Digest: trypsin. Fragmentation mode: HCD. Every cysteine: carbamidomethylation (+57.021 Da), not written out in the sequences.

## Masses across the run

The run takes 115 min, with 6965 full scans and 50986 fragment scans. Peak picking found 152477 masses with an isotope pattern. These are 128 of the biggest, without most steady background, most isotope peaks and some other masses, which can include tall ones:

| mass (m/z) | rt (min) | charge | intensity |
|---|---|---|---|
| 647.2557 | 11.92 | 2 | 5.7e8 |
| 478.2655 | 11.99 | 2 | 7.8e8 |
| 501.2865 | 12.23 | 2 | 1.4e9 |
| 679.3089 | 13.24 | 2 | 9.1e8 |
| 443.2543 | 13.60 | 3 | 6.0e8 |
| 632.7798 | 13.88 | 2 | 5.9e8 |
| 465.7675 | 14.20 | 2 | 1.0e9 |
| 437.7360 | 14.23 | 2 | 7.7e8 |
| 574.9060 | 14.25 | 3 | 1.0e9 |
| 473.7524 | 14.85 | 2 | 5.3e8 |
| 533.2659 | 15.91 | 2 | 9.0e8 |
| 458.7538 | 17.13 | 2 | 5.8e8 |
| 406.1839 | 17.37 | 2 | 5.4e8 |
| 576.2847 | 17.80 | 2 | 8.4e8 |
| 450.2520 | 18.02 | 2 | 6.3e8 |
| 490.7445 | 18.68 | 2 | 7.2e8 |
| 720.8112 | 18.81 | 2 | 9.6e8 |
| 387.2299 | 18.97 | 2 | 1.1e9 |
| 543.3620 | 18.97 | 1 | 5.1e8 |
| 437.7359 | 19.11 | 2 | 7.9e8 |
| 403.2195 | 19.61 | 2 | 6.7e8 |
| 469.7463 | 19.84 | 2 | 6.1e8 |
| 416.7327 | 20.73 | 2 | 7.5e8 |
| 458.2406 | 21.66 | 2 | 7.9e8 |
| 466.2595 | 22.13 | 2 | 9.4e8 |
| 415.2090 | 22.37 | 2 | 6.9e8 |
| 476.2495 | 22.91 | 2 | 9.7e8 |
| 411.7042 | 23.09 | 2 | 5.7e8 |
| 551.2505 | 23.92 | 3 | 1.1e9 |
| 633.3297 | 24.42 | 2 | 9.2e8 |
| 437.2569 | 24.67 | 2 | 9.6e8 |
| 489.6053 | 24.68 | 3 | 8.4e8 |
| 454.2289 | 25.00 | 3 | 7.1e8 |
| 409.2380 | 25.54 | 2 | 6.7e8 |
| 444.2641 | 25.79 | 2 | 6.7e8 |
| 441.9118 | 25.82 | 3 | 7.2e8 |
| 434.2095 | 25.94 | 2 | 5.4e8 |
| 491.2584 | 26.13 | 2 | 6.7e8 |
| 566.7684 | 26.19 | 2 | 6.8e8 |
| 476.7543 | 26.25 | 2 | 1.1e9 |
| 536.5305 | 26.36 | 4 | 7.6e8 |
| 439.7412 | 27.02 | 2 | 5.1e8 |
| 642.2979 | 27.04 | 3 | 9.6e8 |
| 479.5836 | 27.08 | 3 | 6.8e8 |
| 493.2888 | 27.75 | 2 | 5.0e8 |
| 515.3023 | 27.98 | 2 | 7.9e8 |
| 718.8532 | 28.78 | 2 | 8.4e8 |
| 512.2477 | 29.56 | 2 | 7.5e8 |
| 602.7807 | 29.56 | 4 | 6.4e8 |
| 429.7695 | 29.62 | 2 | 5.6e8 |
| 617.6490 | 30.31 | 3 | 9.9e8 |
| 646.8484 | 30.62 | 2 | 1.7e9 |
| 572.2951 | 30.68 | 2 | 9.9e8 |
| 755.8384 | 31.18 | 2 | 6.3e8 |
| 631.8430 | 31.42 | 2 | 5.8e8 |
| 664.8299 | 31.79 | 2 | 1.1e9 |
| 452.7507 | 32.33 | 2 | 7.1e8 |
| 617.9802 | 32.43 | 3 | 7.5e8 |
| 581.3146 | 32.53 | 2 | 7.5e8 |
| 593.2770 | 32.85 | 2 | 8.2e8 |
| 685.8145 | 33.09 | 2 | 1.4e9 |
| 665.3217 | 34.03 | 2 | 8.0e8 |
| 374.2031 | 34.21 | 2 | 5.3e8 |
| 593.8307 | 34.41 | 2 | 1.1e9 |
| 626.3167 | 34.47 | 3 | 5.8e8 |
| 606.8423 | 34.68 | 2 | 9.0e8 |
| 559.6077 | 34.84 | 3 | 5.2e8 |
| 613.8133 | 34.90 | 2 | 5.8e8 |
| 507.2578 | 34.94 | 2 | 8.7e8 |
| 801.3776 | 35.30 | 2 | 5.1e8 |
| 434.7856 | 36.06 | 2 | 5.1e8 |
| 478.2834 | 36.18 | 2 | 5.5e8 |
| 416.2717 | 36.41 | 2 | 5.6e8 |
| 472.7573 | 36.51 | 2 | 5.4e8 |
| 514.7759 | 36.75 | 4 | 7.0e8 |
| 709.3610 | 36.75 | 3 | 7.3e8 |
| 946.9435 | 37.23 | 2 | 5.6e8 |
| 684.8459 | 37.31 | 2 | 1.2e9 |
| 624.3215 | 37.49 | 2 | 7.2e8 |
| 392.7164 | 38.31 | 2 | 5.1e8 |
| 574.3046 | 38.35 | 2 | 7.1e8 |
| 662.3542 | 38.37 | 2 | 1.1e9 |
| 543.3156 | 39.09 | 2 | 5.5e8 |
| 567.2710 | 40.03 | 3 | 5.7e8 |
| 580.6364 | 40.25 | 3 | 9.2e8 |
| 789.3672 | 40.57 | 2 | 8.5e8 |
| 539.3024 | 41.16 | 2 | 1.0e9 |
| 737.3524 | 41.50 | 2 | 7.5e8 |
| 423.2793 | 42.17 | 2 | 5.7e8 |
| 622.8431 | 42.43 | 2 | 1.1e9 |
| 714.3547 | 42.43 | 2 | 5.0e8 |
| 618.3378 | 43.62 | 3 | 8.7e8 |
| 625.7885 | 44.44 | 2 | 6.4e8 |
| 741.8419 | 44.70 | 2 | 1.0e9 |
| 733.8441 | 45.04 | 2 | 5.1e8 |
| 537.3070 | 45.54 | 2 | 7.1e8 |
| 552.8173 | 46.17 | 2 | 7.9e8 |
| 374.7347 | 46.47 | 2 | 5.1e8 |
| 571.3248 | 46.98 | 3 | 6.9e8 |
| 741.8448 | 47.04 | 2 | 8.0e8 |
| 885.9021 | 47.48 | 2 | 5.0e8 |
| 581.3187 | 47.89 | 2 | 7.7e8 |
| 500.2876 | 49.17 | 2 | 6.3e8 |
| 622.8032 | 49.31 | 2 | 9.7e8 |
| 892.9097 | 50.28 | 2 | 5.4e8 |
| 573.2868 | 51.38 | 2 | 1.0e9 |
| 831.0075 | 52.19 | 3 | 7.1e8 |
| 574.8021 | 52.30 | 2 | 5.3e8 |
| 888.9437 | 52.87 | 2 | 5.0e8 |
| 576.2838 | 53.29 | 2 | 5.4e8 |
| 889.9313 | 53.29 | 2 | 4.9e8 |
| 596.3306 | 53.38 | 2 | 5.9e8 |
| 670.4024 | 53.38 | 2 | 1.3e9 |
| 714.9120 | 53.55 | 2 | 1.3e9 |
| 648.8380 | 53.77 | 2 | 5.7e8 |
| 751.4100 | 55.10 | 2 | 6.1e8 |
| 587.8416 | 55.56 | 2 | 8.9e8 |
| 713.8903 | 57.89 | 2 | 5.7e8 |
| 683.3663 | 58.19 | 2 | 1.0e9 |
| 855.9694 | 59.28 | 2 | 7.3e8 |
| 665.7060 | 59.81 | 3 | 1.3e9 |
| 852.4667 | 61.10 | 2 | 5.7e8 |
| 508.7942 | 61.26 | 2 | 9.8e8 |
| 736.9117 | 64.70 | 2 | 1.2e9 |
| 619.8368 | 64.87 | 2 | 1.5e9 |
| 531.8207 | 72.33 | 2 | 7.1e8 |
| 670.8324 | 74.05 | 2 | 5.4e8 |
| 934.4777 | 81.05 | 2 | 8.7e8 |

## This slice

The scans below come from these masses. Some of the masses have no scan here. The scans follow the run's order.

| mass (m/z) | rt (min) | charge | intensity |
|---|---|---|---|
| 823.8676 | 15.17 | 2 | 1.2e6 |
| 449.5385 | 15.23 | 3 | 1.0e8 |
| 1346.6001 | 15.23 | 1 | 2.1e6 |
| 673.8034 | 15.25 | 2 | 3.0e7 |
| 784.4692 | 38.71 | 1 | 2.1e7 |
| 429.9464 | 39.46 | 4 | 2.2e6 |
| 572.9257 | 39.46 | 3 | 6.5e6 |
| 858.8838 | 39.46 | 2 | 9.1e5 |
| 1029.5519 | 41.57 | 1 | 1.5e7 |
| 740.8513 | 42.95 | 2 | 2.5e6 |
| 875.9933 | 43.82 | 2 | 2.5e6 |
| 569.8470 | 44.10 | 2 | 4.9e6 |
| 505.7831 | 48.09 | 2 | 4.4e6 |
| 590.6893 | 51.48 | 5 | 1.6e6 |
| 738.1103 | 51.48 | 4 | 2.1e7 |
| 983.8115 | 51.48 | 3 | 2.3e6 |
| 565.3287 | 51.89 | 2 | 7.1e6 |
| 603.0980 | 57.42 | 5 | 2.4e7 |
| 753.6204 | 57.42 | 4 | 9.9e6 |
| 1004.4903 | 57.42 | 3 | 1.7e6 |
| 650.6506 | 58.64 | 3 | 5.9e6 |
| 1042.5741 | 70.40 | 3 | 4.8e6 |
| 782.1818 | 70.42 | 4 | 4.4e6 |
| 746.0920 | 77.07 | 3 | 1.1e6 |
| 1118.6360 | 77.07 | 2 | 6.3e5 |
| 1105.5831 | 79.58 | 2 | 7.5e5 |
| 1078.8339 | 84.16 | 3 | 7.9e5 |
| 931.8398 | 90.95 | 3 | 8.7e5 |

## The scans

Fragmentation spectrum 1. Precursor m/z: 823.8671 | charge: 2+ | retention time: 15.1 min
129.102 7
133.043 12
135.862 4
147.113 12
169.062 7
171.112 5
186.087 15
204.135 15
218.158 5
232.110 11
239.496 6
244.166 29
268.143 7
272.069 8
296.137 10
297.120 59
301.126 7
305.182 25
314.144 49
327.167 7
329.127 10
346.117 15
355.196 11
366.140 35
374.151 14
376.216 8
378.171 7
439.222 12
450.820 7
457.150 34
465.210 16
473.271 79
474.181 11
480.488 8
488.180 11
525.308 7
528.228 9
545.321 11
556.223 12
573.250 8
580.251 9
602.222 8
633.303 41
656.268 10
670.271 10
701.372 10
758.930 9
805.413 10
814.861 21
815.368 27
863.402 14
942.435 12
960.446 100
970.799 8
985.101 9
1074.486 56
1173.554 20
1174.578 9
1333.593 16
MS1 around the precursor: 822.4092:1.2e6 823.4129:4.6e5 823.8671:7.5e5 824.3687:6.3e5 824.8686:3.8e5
Interpretation: QGQCVNPTECPATGK (99%)
What each peak is: 147.113 = y1+ | 204.135 = y2+ | 305.182 = y3+ | 376.216 = y4+ | 473.271 = y5+ | 633.303 = y6+ | 863.402 = y8+ | 960.446 = y9+ | 1074.486 = y10+ | 1173.554 = y11+ | 1333.593 = y12+ | 186.087 = b2+ | 314.144 = b3+ | 474.181 = b4+ | 573.250 = b5+ | 129.102 = y1-H2O+ | 942.435 = y9-H2O+ | 169.062 = b2-NH3+ | 296.137 = b3-H2O+ | 297.120 = b3-NH3+ | 457.150 = b4-NH3+ | 556.223 = b5-NH3+ | 670.271 = b6-NH3+ | 814.861 = parent-H2O++ | 815.368 = parent-NH3++ | 327.167 = PATG internal | 329.127 = CPA internal | 346.117 = GQC internal | 374.151 = CVN internal | 488.180 = PTEC internal | 656.268 = PTECPA internal | 133.043 = imm. C(cam)

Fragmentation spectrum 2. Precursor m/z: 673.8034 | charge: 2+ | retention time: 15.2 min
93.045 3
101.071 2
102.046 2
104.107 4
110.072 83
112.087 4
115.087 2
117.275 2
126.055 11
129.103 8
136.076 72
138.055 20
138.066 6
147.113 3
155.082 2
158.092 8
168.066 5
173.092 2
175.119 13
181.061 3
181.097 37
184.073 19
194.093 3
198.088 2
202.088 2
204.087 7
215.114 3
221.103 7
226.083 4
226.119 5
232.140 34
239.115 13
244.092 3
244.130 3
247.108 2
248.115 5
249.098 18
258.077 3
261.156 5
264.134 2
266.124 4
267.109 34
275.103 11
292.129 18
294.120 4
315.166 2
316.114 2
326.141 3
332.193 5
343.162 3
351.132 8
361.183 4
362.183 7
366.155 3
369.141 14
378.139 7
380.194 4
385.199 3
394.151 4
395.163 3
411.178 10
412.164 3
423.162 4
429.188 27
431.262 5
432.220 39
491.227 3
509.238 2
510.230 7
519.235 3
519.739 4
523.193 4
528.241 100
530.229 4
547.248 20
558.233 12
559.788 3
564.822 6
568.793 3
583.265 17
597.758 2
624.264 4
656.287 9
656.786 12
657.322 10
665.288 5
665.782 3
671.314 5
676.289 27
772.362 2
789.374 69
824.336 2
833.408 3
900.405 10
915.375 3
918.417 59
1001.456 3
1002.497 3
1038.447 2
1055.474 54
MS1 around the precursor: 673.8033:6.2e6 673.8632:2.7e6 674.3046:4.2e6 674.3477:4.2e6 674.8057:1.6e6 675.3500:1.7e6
Interpretation: YQHELEDAEGR (99%)
What each peak is: 175.119 = y1+ | 232.140 = y2+ | 361.183 = y3+ | 432.220 = y4+ | 547.248 = y5+ | 676.289 = y6+ | 789.374 = y7+ | 918.417 = y8+ | 1055.474 = y9+ | 528.241 = y9++ | 292.129 = b2+ | 429.188 = b3+ | 558.233 = b4+ | 671.314 = b5+ | 158.092 = y1-NH3+ | 215.114 = y2-NH3+ | 900.405 = y8-H2O+ | 1038.447 = y9-NH3+ | 519.235 = y9-H2O++ | 583.265 = y10-H2O++ | 275.103 = b2-NH3+ | 411.178 = b3-H2O+ | 412.164 = b3-NH3+ | 264.134 = a2+ | 665.288 = parent-NH3++ | 239.115 = HE-CO internal | 249.098 = HE-H2O internal | 266.124 = QH internal | 267.109 = HE internal | 316.114 = EDA internal | 362.183 = HEL-H2O internal | 380.194 = HEL internal | 509.238 = HELE internal | 101.071 = imm. Q | 110.072 = imm. H | 112.087 = imm. R-NH3 | 136.076 = imm. Y

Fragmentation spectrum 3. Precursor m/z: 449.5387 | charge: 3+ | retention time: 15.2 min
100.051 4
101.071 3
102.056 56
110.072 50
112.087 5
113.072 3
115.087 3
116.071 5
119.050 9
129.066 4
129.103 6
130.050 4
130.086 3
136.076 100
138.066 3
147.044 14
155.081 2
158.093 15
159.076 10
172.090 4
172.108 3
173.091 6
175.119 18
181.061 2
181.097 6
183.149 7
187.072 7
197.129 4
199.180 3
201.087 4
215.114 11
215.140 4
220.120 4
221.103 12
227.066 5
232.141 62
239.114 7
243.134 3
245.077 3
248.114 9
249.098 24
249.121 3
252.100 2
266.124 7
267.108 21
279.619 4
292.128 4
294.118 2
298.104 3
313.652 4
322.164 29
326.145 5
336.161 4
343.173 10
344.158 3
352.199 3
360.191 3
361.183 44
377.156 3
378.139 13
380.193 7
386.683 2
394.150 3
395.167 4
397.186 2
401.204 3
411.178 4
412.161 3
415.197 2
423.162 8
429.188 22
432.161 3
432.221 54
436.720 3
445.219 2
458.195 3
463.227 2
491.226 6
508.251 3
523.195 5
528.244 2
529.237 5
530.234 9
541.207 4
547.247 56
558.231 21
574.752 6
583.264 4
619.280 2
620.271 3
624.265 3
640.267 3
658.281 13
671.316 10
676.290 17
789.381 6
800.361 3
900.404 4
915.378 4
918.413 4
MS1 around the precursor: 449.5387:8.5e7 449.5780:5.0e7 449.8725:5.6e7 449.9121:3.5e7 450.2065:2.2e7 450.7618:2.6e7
The same neutral mass as scan 2, in a different charge state and at about the same time. Shared peaks include that scan's y2+, y3+, y4+, y5+, y6+, y7+, y8+ and y9++.
Interpretation: YQHELEDAEGR (99%)
What each peak is: 175.119 = y1+ | 232.141 = y2+ | 361.183 = y3+ | 181.097 = y3++ | 432.221 = y4+ | 547.247 = y5+ | 676.290 = y6+ | 789.381 = y7+ | 918.413 = y8+ | 528.244 = y9++ | 292.128 = b2+ | 429.188 = b3+ | 558.231 = b4+ | 279.619 = b4++ | 671.316 = b5+ | 336.161 = b5++ | 800.361 = b6+ | 915.378 = b7+ | 458.195 = b7++ | 158.093 = y1-NH3+ | 215.114 = y2-NH3+ | 343.173 = y3-H2O+ | 344.158 = y3-NH3+ | 172.090 = y3-H2O++ | 415.197 = y4-NH3+ | 529.237 = y5-H2O+ | 658.281 = y6-H2O+ | 900.404 = y8-H2O+ | 583.264 = y10-H2O++ | 411.178 = b3-H2O+ | 412.161 = b3-NH3+ | 541.207 = b4-NH3+ | 530.234 = a4+ | 159.076 = DA-CO internal | 173.091 = AE-CO internal | 187.072 = DA internal | 201.087 = AE internal | 215.140 = EL-CO internal | 227.066 = ED-H2O internal | 239.114 = HE-CO internal | 243.134 = EL internal | 245.077 = ED internal | 249.098 = HE-H2O internal | 266.124 = QH internal | 267.108 = HE internal | 377.156 = QHE-H2O internal | 380.193 = HEL internal | 395.167 = QHE internal | 508.251 = QHEL internal | 101.071 = imm. Q | 102.056 = imm. E | 110.072 = imm. H | 112.087 = imm. R-NH3 | 136.076 = imm. Y

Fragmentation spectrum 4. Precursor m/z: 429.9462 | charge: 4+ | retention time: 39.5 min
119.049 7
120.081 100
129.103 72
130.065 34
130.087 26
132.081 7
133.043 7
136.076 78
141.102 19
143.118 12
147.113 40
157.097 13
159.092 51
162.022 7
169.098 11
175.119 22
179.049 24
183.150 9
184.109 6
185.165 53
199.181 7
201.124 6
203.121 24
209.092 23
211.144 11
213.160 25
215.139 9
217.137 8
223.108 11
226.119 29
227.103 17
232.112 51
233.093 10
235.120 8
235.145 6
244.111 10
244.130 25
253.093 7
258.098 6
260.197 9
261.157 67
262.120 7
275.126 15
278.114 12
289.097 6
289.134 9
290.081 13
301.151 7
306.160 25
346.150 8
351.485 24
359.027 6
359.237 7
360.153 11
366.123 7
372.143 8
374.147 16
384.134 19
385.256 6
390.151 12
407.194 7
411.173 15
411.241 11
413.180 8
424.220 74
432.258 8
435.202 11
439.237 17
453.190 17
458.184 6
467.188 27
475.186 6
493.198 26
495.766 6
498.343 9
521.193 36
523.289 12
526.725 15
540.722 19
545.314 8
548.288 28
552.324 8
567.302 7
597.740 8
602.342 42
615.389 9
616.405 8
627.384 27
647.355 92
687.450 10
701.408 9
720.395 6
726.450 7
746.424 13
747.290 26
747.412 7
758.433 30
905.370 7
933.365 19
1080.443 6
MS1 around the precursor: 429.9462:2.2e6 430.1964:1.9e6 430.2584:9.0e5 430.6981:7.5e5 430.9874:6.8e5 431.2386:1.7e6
Interpretation: MDHHPEWFNVYNK (99%)
What each peak is: 147.113 = y1+ | 261.157 = y2+ | 424.220 = y3+ | 523.289 = y4+ | 384.134 = b3+ | 521.193 = b4+ | 747.290 = b6+ | 374.147 = b6++ | 933.365 = b7+ | 467.188 = b7++ | 1080.443 = b8+ | 540.722 = b8++ | 597.740 = b9++ | 129.103 = y1-H2O+ | 130.087 = y1-NH3+ | 244.130 = y2-NH3+ | 407.194 = y3-NH3+ | 366.123 = b3-H2O+ | 458.184 = b7-H2O++ | 493.198 = a4+ | 905.370 = a7+ | 390.151 = DHH internal | 413.180 = PEW internal | 120.081 = imm. F | 136.076 = imm. Y | 159.092 = imm. W

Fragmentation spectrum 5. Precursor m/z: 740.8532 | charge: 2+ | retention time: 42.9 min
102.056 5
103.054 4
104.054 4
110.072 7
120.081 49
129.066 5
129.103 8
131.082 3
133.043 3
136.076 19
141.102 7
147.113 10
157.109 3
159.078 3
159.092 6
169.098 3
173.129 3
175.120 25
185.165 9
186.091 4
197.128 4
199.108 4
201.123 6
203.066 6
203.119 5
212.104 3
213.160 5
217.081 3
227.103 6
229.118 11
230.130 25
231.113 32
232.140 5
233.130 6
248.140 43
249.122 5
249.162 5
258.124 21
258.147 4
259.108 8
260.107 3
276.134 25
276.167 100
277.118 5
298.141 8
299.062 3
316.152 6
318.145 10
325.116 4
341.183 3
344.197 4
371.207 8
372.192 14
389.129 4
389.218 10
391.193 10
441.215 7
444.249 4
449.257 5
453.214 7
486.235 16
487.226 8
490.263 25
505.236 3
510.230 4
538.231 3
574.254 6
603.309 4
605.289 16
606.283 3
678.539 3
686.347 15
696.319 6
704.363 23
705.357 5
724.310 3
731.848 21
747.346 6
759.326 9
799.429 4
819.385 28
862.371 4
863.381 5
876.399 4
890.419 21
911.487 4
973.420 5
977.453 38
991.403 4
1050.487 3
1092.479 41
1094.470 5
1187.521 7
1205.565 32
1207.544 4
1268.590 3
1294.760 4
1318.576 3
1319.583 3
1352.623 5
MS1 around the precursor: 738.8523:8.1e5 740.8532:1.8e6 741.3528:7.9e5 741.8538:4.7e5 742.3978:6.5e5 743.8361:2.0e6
Interpretation: QFLDSADVDVDTR (99%)
What each peak is: 175.120 = y1+ | 276.167 = y2+ | 391.193 = y3+ | 490.263 = y4+ | 605.289 = y5+ | 704.363 = y6+ | 819.385 = y7+ | 890.419 = y8+ | 977.453 = y9+ | 1092.479 = y10+ | 1205.565 = y11+ | 1352.623 = y12+ | 276.134 = b2+ | 389.218 = b3+ | 157.109 = y1-H2O+ | 686.347 = y6-H2O+ | 538.231 = y10-NH3++ | 258.124 = b2-H2O+ | 259.108 = b2-NH3+ | 371.207 = b3-H2O+ | 372.192 = b3-NH3+ | 486.235 = b4-H2O+ | 574.254 = b5-NH3+ | 759.326 = b7-H2O+ | 973.420 = b9-H2O+ | 1187.521 = b11-H2O+ | 248.140 = a2+ | 731.848 = parent-H2O++ | 131.082 = SA-CO internal | 159.078 = SA internal | 201.123 = LD-CO internal | 203.066 = DS internal | 217.081 = DT internal | 229.118 = LD internal | 298.141 = LDS-H2O internal | 316.152 = LDS internal | 389.129 = DSAD internal | 120.081 = imm. F

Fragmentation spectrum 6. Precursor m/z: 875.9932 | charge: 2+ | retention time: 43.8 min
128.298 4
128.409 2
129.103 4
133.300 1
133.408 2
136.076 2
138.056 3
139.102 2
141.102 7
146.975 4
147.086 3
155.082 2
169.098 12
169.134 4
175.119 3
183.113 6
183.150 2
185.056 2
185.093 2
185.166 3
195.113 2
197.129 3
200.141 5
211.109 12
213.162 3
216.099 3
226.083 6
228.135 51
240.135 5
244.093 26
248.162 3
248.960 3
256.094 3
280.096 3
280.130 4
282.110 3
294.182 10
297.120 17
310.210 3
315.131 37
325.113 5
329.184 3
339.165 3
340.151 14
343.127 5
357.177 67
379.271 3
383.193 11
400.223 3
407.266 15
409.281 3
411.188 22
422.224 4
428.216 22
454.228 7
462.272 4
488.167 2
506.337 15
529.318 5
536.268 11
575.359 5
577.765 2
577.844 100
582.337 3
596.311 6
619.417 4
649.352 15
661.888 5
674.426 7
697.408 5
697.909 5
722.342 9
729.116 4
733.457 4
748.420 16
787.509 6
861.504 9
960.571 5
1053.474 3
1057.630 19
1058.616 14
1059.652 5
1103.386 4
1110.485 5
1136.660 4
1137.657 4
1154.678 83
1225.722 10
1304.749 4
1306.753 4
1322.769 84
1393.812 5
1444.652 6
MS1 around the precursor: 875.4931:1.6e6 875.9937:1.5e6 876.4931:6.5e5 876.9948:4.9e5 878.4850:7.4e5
Interpretation: no peptide assigned

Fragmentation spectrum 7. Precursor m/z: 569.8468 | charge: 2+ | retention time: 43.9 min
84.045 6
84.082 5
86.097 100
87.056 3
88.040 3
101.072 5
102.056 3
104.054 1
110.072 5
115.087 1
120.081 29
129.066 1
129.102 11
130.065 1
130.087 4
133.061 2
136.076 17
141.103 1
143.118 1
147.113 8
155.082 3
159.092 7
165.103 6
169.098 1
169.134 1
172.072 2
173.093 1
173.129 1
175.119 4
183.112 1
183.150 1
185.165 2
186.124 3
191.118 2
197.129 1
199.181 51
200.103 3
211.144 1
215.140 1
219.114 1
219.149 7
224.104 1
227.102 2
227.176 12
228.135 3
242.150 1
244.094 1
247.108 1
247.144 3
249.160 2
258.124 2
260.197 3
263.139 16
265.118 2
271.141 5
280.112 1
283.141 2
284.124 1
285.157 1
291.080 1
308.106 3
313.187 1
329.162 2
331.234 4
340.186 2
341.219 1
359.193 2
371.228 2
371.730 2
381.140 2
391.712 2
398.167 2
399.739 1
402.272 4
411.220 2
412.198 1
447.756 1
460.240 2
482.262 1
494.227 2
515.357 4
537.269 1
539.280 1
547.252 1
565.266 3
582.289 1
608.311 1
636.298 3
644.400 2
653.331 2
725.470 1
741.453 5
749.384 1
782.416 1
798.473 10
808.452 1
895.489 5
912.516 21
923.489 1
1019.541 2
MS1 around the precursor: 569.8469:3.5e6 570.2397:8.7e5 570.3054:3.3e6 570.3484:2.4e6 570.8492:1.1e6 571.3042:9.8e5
Interpretation: LINGPELAALK (99%)
What each peak is: 147.113 = y1+ | 260.197 = y2+ | 331.234 = y3+ | 402.272 = y4+ | 515.357 = y5+ | 644.400 = y6+ | 741.453 = y7+ | 371.228 = y7++ | 798.473 = y8+ | 399.739 = y8++ | 912.516 = y9+ | 227.176 = b2+ | 341.219 = b3+ | 808.452 = b8+ | 129.102 = y1-H2O+ | 130.087 = y1-NH3+ | 895.489 = y9-NH3+ | 447.756 = y9-H2O++ | 199.181 = a2+ | 155.082 = GP internal | 172.072 = NG internal | 227.102 = PE internal | 228.135 = IN internal | 284.124 = GPE internal | 285.157 = ING internal | 340.186 = PEL internal | 398.167 = NGPE internal | 482.262 = PELAA internal | 84.045 = imm. E-H2O | 84.082 = imm. K-NH3 | 86.097 = imm. L/I | 87.056 = imm. N | 102.056 = imm. E

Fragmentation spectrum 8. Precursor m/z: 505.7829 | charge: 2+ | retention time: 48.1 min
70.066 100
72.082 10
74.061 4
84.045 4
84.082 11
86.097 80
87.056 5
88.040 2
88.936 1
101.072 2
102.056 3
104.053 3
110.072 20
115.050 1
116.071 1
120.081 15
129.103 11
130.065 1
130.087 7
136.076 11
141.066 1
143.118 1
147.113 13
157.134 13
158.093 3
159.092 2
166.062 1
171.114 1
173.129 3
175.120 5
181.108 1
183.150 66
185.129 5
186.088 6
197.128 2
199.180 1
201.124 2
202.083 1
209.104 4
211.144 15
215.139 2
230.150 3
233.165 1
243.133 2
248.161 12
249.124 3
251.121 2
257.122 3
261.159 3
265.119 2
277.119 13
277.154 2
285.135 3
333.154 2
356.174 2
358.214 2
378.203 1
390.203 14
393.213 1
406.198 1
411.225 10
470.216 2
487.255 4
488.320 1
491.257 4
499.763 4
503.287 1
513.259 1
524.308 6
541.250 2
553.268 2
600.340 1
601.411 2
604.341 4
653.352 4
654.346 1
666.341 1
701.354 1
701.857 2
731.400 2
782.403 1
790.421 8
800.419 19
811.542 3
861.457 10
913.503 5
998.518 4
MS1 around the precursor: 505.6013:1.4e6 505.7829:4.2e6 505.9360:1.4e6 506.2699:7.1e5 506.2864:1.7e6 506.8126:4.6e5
Interpretation: PIFELYTK (99%)
What each peak is: 147.113 = y1+ | 248.161 = y2+ | 411.225 = y3+ | 524.308 = y4+ | 653.352 = y5+ | 800.419 = y6+ | 913.503 = y7+ | 211.144 = b2+ | 358.214 = b3+ | 487.255 = b4+ | 600.340 = b5+ | 129.103 = y1-H2O+ | 130.087 = y1-NH3+ | 230.150 = y2-H2O+ | 393.213 = y3-H2O+ | 782.403 = y6-H2O+ | 183.150 = a2+ | 215.139 = EL-CO internal | 233.165 = IF-CO internal | 243.133 = EL internal | 249.124 = FE-CO internal | 261.159 = IF internal | 265.119 = YT internal | 277.119 = FE internal | 277.154 = LY internal | 378.203 = LYT internal | 390.203 = IFE internal | 406.198 = ELY internal | 503.287 = IFEL internal | 553.268 = FELY internal | 70.066 = imm. P | 74.061 = imm. T | 84.045 = imm. E-H2O | 84.082 = imm. K-NH3 | 86.097 = imm. L/I | 102.056 = imm. E | 120.081 = imm. F | 136.076 = imm. Y

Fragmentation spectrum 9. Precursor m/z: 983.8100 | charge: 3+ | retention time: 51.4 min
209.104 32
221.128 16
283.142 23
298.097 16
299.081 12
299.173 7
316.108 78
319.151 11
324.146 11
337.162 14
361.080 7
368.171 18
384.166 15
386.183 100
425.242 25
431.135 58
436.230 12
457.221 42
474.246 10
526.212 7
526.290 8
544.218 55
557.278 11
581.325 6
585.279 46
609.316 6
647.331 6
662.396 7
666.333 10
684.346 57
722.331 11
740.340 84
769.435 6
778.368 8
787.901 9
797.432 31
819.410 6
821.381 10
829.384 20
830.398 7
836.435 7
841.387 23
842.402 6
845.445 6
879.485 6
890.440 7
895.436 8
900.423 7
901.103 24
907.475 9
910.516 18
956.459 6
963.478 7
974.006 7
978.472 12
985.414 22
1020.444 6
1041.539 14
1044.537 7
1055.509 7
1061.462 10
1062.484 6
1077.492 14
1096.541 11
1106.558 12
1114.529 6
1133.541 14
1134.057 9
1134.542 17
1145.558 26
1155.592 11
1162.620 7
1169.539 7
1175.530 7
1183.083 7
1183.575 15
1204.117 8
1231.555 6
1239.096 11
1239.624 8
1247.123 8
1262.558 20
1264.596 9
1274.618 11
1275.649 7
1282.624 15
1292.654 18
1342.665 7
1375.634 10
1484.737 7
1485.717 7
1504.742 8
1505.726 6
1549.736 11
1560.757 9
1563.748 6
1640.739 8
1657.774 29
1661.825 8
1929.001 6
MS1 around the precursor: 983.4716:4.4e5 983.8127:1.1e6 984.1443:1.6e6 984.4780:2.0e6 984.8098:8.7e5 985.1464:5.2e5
Interpretation: TFHAQVIIMNHPGQISNGYTPVLDCH (99%)
What each peak is: 316.108 = y2+ | 431.135 = y3+ | 544.218 = y4+ | 740.340 = y6+ | 841.387 = y7+ | 1061.462 = y9+ | 1175.530 = y10+ | 1262.558 = y11+ | 1375.634 = y12+ | 1657.774 = y15+ | 829.384 = y15++ | 1020.444 = y18++ | 1133.541 = y20++ | 1183.083 = y21++ | 1282.624 = y23++ | 901.103 = y24+++ | 386.183 = b3+ | 457.221 = b4+ | 585.279 = b5+ | 684.346 = b6+ | 797.432 = b7+ | 910.516 = b8+ | 1155.592 = b10+ | 1292.654 = b11+ | 787.901 = b14++ | 298.097 = y2-H2O+ | 526.212 = y4-H2O+ | 722.331 = y6-H2O+ | 1640.739 = y15-NH3+ | 368.171 = b3-H2O+ | 666.333 = b6-H2O+ | 1275.649 = b11-NH3+ | 1096.541 = b20-H2O++ | 1145.558 = b21-NH3++ | 221.128 = a2+ | 769.435 = a7+ | 209.104 = HA internal | 283.142 = PGQ internal | 299.173 = AQV internal | 337.162 = HAQ internal | 425.242 = PVLD internal | 436.230 = HAQV internal | 1183.575 = y21++ isotope

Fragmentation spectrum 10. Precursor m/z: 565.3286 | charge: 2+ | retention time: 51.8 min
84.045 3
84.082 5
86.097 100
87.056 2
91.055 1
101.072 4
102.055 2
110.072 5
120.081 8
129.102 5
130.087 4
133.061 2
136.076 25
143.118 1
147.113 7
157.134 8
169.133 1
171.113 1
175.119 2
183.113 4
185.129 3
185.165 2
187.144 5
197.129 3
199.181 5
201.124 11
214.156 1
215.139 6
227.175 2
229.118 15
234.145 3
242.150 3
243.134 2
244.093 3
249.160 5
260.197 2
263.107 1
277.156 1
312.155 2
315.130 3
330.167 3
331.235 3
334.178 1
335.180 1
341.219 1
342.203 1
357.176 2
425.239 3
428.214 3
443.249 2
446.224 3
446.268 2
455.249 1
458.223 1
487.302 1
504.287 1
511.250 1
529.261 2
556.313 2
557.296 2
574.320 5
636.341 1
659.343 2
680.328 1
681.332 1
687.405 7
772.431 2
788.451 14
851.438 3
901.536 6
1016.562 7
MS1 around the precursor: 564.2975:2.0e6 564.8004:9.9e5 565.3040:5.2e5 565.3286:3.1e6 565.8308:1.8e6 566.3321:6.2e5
Interpretation: IDITIQDALK (99%)
What each peak is: 147.113 = y1+ | 260.197 = y2+ | 331.235 = y3+ | 574.320 = y5+ | 687.405 = y6+ | 788.451 = y7+ | 901.536 = y8+ | 1016.562 = y9+ | 229.118 = b2+ | 342.203 = b3+ | 443.249 = b4+ | 129.102 = y1-H2O+ | 130.087 = y1-NH3+ | 557.296 = y5-NH3+ | 425.239 = b4-H2O+ | 201.124 = a2+ | 157.134 = AL-CO internal | 185.129 = AL internal | 187.144 = IT-CO internal | 197.129 = IT-H2O internal | 214.156 = IQ-CO internal | 215.139 = IT internal | 242.150 = IQ internal | 244.093 = QD internal | 312.155 = DIT-H2O internal | 315.130 = QDA internal | 330.167 = DIT internal | 357.176 = IQD internal | 428.214 = IQDA internal | 458.223 = TIQD internal | 84.045 = imm. Q-NH3 | 84.082 = imm. K-NH3 | 86.097 = imm. L/I | 101.072 = imm. Q

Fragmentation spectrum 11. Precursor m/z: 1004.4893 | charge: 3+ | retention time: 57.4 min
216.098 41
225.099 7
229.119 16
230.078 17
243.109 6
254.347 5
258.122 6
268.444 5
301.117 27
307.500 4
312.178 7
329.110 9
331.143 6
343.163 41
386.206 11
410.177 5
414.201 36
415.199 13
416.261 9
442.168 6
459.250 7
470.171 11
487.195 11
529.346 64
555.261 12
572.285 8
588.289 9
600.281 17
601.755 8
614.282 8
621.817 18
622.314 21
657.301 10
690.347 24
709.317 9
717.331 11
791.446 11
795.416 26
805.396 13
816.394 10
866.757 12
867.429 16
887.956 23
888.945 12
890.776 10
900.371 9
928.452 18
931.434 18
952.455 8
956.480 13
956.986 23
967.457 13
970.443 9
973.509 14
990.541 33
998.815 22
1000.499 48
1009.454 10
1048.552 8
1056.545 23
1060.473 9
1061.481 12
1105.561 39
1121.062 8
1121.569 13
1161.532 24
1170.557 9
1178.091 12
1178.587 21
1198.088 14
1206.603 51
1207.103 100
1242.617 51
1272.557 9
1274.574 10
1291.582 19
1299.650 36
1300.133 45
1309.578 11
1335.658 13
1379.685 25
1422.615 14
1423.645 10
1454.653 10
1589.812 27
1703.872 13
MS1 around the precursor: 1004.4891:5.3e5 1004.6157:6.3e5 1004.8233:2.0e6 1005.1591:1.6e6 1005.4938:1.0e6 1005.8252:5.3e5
Interpretation: IDNAWGNEISHANPLHHDQAFDLQIR (99%)
What each peak is: 416.261 = y3+ | 529.346 = y4+ | 791.446 = y6+ | 990.541 = y8+ | 1105.561 = y9+ | 1242.617 = y10+ | 621.817 = y10++ | 1379.685 = y11+ | 690.347 = y11++ | 1589.812 = y13+ | 795.416 = y13++ | 1703.872 = y14+ | 887.956 = y15++ | 956.480 = y16++ | 1056.545 = y18++ | 1121.062 = y19++ | 1178.091 = y20++ | 1206.603 = y21++ | 1299.650 = y22++ | 928.452 = y24+++ | 229.119 = b2+ | 343.163 = b3+ | 414.201 = b4+ | 600.281 = b5+ | 657.301 = b6+ | 900.371 = b8+ | 973.509 = y8-NH3+ | 1198.088 = y21-NH3++ | 1291.582 = b12-NH3+ | 386.206 = a4+ | 572.285 = a5+ | 998.815 = parent-NH3+++ | 225.099 = SH internal | 230.078 = DN internal | 301.117 = DNA internal | 410.177 = SHAN internal | 487.195 = DNAW internal | 622.314 = y10++ isotope | 956.986 = y16++ isotope | 1121.569 = y19++ isotope | 1178.587 = y20++ isotope | 1207.103 = y21++ isotope

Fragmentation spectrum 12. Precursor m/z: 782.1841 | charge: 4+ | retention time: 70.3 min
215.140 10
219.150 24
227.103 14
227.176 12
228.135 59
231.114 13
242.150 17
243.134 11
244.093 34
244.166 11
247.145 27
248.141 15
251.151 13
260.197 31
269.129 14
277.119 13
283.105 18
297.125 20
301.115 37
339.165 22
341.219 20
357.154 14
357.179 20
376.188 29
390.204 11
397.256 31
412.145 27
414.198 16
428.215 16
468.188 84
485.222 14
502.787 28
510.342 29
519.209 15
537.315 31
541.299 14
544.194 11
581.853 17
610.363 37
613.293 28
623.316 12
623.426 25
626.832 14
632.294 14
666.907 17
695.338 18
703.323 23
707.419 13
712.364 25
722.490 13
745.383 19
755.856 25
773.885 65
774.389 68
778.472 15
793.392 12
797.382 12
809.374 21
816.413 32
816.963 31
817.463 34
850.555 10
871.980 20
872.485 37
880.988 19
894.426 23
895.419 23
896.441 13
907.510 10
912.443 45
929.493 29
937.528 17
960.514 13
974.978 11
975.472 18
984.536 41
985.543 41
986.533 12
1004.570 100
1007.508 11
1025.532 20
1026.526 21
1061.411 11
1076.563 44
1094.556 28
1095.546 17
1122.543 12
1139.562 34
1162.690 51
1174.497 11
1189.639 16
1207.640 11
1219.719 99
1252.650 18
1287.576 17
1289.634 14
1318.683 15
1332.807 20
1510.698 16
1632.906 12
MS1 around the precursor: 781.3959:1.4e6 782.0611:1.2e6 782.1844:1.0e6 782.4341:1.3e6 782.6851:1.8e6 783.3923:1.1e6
Interpretation: INEGAQVAEINLLQGGGEIGPNTQVILHLK (99%)
What each peak is: 260.197 = y2+ | 397.256 = y3+ | 510.342 = y4+ | 623.426 = y5+ | 722.490 = y6+ | 850.555 = y7+ | 1162.690 = y10+ | 581.853 = y10++ | 1219.719 = y11+ | 610.363 = y11++ | 1332.807 = y12+ | 666.907 = y12++ | 1632.906 = y16+ | 816.963 = y16++ | 880.988 = y17++ | 937.528 = y18++ | 228.135 = b2+ | 357.179 = b3+ | 414.198 = b4+ | 613.293 = b6+ | 712.364 = b7+ | 912.443 = b9+ | 1025.532 = b10+ | 1139.562 = b11+ | 1252.650 = b12+ | 871.980 = y17-H2O++ | 872.485 = y17-NH3++ | 985.543 = y19-NH3++ | 339.165 = b3-H2O+ | 695.338 = b7-NH3+ | 894.426 = b9-H2O+ | 895.419 = b9-NH3+ | 1007.508 = b10-H2O+ | 1122.543 = b11-NH3+ | 244.093 = GGE internal | 283.105 = NEG-H2O internal | 301.115 = NEG internal | 341.219 = INL internal | 428.215 = QVAE internal | 817.463 = y16++ isotope

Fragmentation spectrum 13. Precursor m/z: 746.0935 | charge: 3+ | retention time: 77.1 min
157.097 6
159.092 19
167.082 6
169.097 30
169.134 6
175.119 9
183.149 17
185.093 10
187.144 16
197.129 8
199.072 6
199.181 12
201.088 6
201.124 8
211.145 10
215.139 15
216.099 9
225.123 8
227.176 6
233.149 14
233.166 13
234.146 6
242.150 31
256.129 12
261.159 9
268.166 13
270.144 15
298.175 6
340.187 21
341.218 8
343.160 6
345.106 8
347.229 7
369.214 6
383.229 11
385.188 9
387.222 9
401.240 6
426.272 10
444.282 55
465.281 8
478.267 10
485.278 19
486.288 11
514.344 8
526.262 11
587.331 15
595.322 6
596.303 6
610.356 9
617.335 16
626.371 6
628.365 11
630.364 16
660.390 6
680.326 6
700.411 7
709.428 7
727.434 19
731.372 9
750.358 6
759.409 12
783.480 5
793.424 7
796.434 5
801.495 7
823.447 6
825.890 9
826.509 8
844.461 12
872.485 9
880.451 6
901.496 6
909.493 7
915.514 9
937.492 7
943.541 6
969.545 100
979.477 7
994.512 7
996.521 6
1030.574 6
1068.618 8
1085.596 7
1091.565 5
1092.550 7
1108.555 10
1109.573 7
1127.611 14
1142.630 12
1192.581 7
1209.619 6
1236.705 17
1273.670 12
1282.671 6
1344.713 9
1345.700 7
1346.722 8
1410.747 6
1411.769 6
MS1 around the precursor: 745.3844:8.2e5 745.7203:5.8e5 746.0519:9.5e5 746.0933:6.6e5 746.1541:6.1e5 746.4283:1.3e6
Interpretation: LQVSSLVVSSPAVPLEWPSLK (99%)
What each peak is: 347.229 = y3+ | 444.282 = y4+ | 630.364 = y5+ | 759.409 = y6+ | 872.485 = y7+ | 969.545 = y8+ | 485.278 = y8++ | 1068.618 = y9+ | 1236.705 = y11+ | 1410.747 = y13+ | 242.150 = b2+ | 341.218 = b3+ | 628.365 = b6+ | 727.434 = b7+ | 826.509 = b8+ | 426.272 = y4-H2O+ | 796.434 = y15-NH3++ | 225.123 = b2-NH3+ | 610.356 = b6-H2O+ | 709.428 = b7-H2O+ | 256.129 = SPA internal | 268.166 = PAV internal | 298.175 = PSL internal | 340.187 = PLE internal | 343.160 = SSPA internal | 387.222 = VSSL internal | 159.092 = imm. W
Likely interfering peptide: FLNTDEAVAMGALFQAAHLSK, charge 3, m/z 745.38; its peaks: 234.146 = y2+ | 261.159 = b2+ | 901.496 = y8+ | 1142.630 = y11+ | 1273.670 = y12+ | 1344.713 = y13+

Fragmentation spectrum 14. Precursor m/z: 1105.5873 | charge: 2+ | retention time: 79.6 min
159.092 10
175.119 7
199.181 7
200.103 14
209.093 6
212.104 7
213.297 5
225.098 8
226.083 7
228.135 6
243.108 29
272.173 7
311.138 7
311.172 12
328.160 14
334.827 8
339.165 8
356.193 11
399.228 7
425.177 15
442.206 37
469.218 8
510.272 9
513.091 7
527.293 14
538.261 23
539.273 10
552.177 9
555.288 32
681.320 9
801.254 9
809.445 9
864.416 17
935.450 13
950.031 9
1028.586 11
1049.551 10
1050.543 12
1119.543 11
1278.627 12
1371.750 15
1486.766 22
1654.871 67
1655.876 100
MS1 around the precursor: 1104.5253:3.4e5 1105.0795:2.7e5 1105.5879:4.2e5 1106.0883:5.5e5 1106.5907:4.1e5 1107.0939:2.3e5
Interpretation: AQQNIPAPILDIAWIEDSSK isolated at M+1 (90%)
What each peak is: 864.416 = y7+ | 935.450 = y8+ | 1486.766 = y13+ | 1654.871 = y15+ | 200.103 = b2+ | 328.160 = b3+ | 442.206 = b4+ | 555.288 = b5+ | 311.138 = b3-NH3+ | 425.177 = b4-NH3+ | 538.261 = b5-NH3+ | 1028.586 = b10-H2O+ | 527.293 = a5+ | 228.135 = NI internal | 243.108 = QN internal | 356.193 = QNI internal | 159.092 = imm. W | 1655.876 = y15+ isotope

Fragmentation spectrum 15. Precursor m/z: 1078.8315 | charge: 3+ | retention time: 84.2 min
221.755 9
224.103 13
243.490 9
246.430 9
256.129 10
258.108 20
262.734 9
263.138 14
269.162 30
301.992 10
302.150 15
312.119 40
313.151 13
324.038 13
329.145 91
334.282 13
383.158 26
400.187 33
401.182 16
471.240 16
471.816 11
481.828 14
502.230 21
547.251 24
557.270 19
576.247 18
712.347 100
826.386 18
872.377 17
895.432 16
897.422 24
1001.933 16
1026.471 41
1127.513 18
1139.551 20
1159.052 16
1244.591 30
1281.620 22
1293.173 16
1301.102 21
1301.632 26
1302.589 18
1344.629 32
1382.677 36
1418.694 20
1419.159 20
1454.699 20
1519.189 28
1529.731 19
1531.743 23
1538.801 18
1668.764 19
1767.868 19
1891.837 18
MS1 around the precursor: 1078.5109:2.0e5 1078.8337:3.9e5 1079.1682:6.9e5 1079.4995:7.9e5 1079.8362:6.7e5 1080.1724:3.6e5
Interpretation: AQEAFSNGDFDTALTHFTAAIEANPGSAMLH (99%)
What each peak is: 269.162 = y2+ | 471.240 = y4+ | 712.347 = y7+ | 826.386 = y8+ | 897.422 = y9+ | 1026.471 = y10+ | 1139.551 = y11+ | 1281.620 = y13+ | 1382.677 = y14+ | 1529.731 = y15+ | 1767.868 = y17+ | 1301.102 = y25++ | 1344.629 = y26++ | 329.145 = b3+ | 400.187 = b4+ | 547.251 = b5+ | 312.119 = b3-NH3+ | 383.158 = b4-NH3+ | 258.108 = QE internal | 313.151 = PGSA internal

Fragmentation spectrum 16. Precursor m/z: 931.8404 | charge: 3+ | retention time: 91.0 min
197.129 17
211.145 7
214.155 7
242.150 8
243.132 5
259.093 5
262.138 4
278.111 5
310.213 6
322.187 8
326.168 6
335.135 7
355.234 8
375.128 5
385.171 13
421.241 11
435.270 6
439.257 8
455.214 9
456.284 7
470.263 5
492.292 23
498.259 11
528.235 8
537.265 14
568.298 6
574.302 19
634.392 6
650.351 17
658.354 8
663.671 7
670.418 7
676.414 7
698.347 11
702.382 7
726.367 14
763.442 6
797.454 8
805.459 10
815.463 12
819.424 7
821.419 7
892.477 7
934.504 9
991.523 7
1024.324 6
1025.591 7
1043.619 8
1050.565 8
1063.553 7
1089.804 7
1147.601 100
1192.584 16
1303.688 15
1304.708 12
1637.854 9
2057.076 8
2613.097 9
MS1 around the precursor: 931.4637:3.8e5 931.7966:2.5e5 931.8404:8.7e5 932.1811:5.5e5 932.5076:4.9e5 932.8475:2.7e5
Interpretation: QLLTLTYPLIGNYGVPSAEILDQFK (99%)
What each peak is: 537.265 = y4+ | 650.351 = y5+ | 763.442 = y6+ | 892.477 = y7+ | 1050.565 = y9+ | 1147.601 = y10+ | 574.302 = y10++ | 1303.688 = y12+ | 819.424 = y15++ | 242.150 = b2+ | 355.234 = b3+ | 456.284 = b4+ | 670.418 = b6+ | 1043.619 = b9+ | 439.257 = b4-NH3+ | 815.463 = b7-H2O+ | 1025.591 = b9-H2O+ | 214.155 = a2+ | 197.129 = VP internal | 211.145 = PL internal | 335.135 = GNY internal | 385.171 = PSAE internal | 470.263 = ILDQ internal | 498.259 = PSAEI internal | 658.354 = PLIGNY internal

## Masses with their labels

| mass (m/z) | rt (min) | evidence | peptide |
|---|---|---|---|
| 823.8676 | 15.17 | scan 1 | QGQCVNPTECPATGK |
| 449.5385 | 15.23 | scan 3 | YQHELEDAEGR |
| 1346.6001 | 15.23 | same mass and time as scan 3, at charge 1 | YQHELEDAEGR |
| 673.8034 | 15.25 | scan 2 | YQHELEDAEGR |
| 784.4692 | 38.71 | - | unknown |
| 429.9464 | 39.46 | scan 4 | MDHHPEWFNVYNK |
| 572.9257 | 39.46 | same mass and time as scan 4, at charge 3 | MDHHPEWFNVYNK |
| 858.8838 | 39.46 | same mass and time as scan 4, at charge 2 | MDHHPEWFNVYNK |
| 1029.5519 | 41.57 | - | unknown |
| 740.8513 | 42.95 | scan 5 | QFLDSADVDVDTR |
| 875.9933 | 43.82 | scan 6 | unknown |
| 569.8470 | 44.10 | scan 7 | LINGPELAALK |
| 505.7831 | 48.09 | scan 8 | PIFELYTK |
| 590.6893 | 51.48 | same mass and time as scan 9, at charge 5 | TFHAQVIIMNHPGQISNGYTPVLDCH |
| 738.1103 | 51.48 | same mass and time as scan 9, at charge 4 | TFHAQVIIMNHPGQISNGYTPVLDCH |
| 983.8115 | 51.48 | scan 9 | TFHAQVIIMNHPGQISNGYTPVLDCH |
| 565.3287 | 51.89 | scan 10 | IDITIQDALK |
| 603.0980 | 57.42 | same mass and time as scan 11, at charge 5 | IDNAWGNEISHANPLHHDQAFDLQIR |
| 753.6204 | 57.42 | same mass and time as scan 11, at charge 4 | IDNAWGNEISHANPLHHDQAFDLQIR |
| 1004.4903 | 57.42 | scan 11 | IDNAWGNEISHANPLHHDQAFDLQIR |
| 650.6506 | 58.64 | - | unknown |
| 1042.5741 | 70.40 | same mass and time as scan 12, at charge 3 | INEGAQVAEINLLQGGGEIGPNTQVILHLK |
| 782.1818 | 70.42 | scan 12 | INEGAQVAEINLLQGGGEIGPNTQVILHLK |
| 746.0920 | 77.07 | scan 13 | LQVSSLVVSSPAVPLEWPSLK |
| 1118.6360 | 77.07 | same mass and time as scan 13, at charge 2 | LQVSSLVVSSPAVPLEWPSLK |
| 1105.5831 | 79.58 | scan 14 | AQQNIPAPILDIAWIEDSSK isolated at M+1 |
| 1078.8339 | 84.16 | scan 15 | AQEAFSNGDFDTALTHFTAAIEANPGSAMLH |
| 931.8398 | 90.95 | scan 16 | QLLTLTYPLIGNYGVPSAEILDQFK |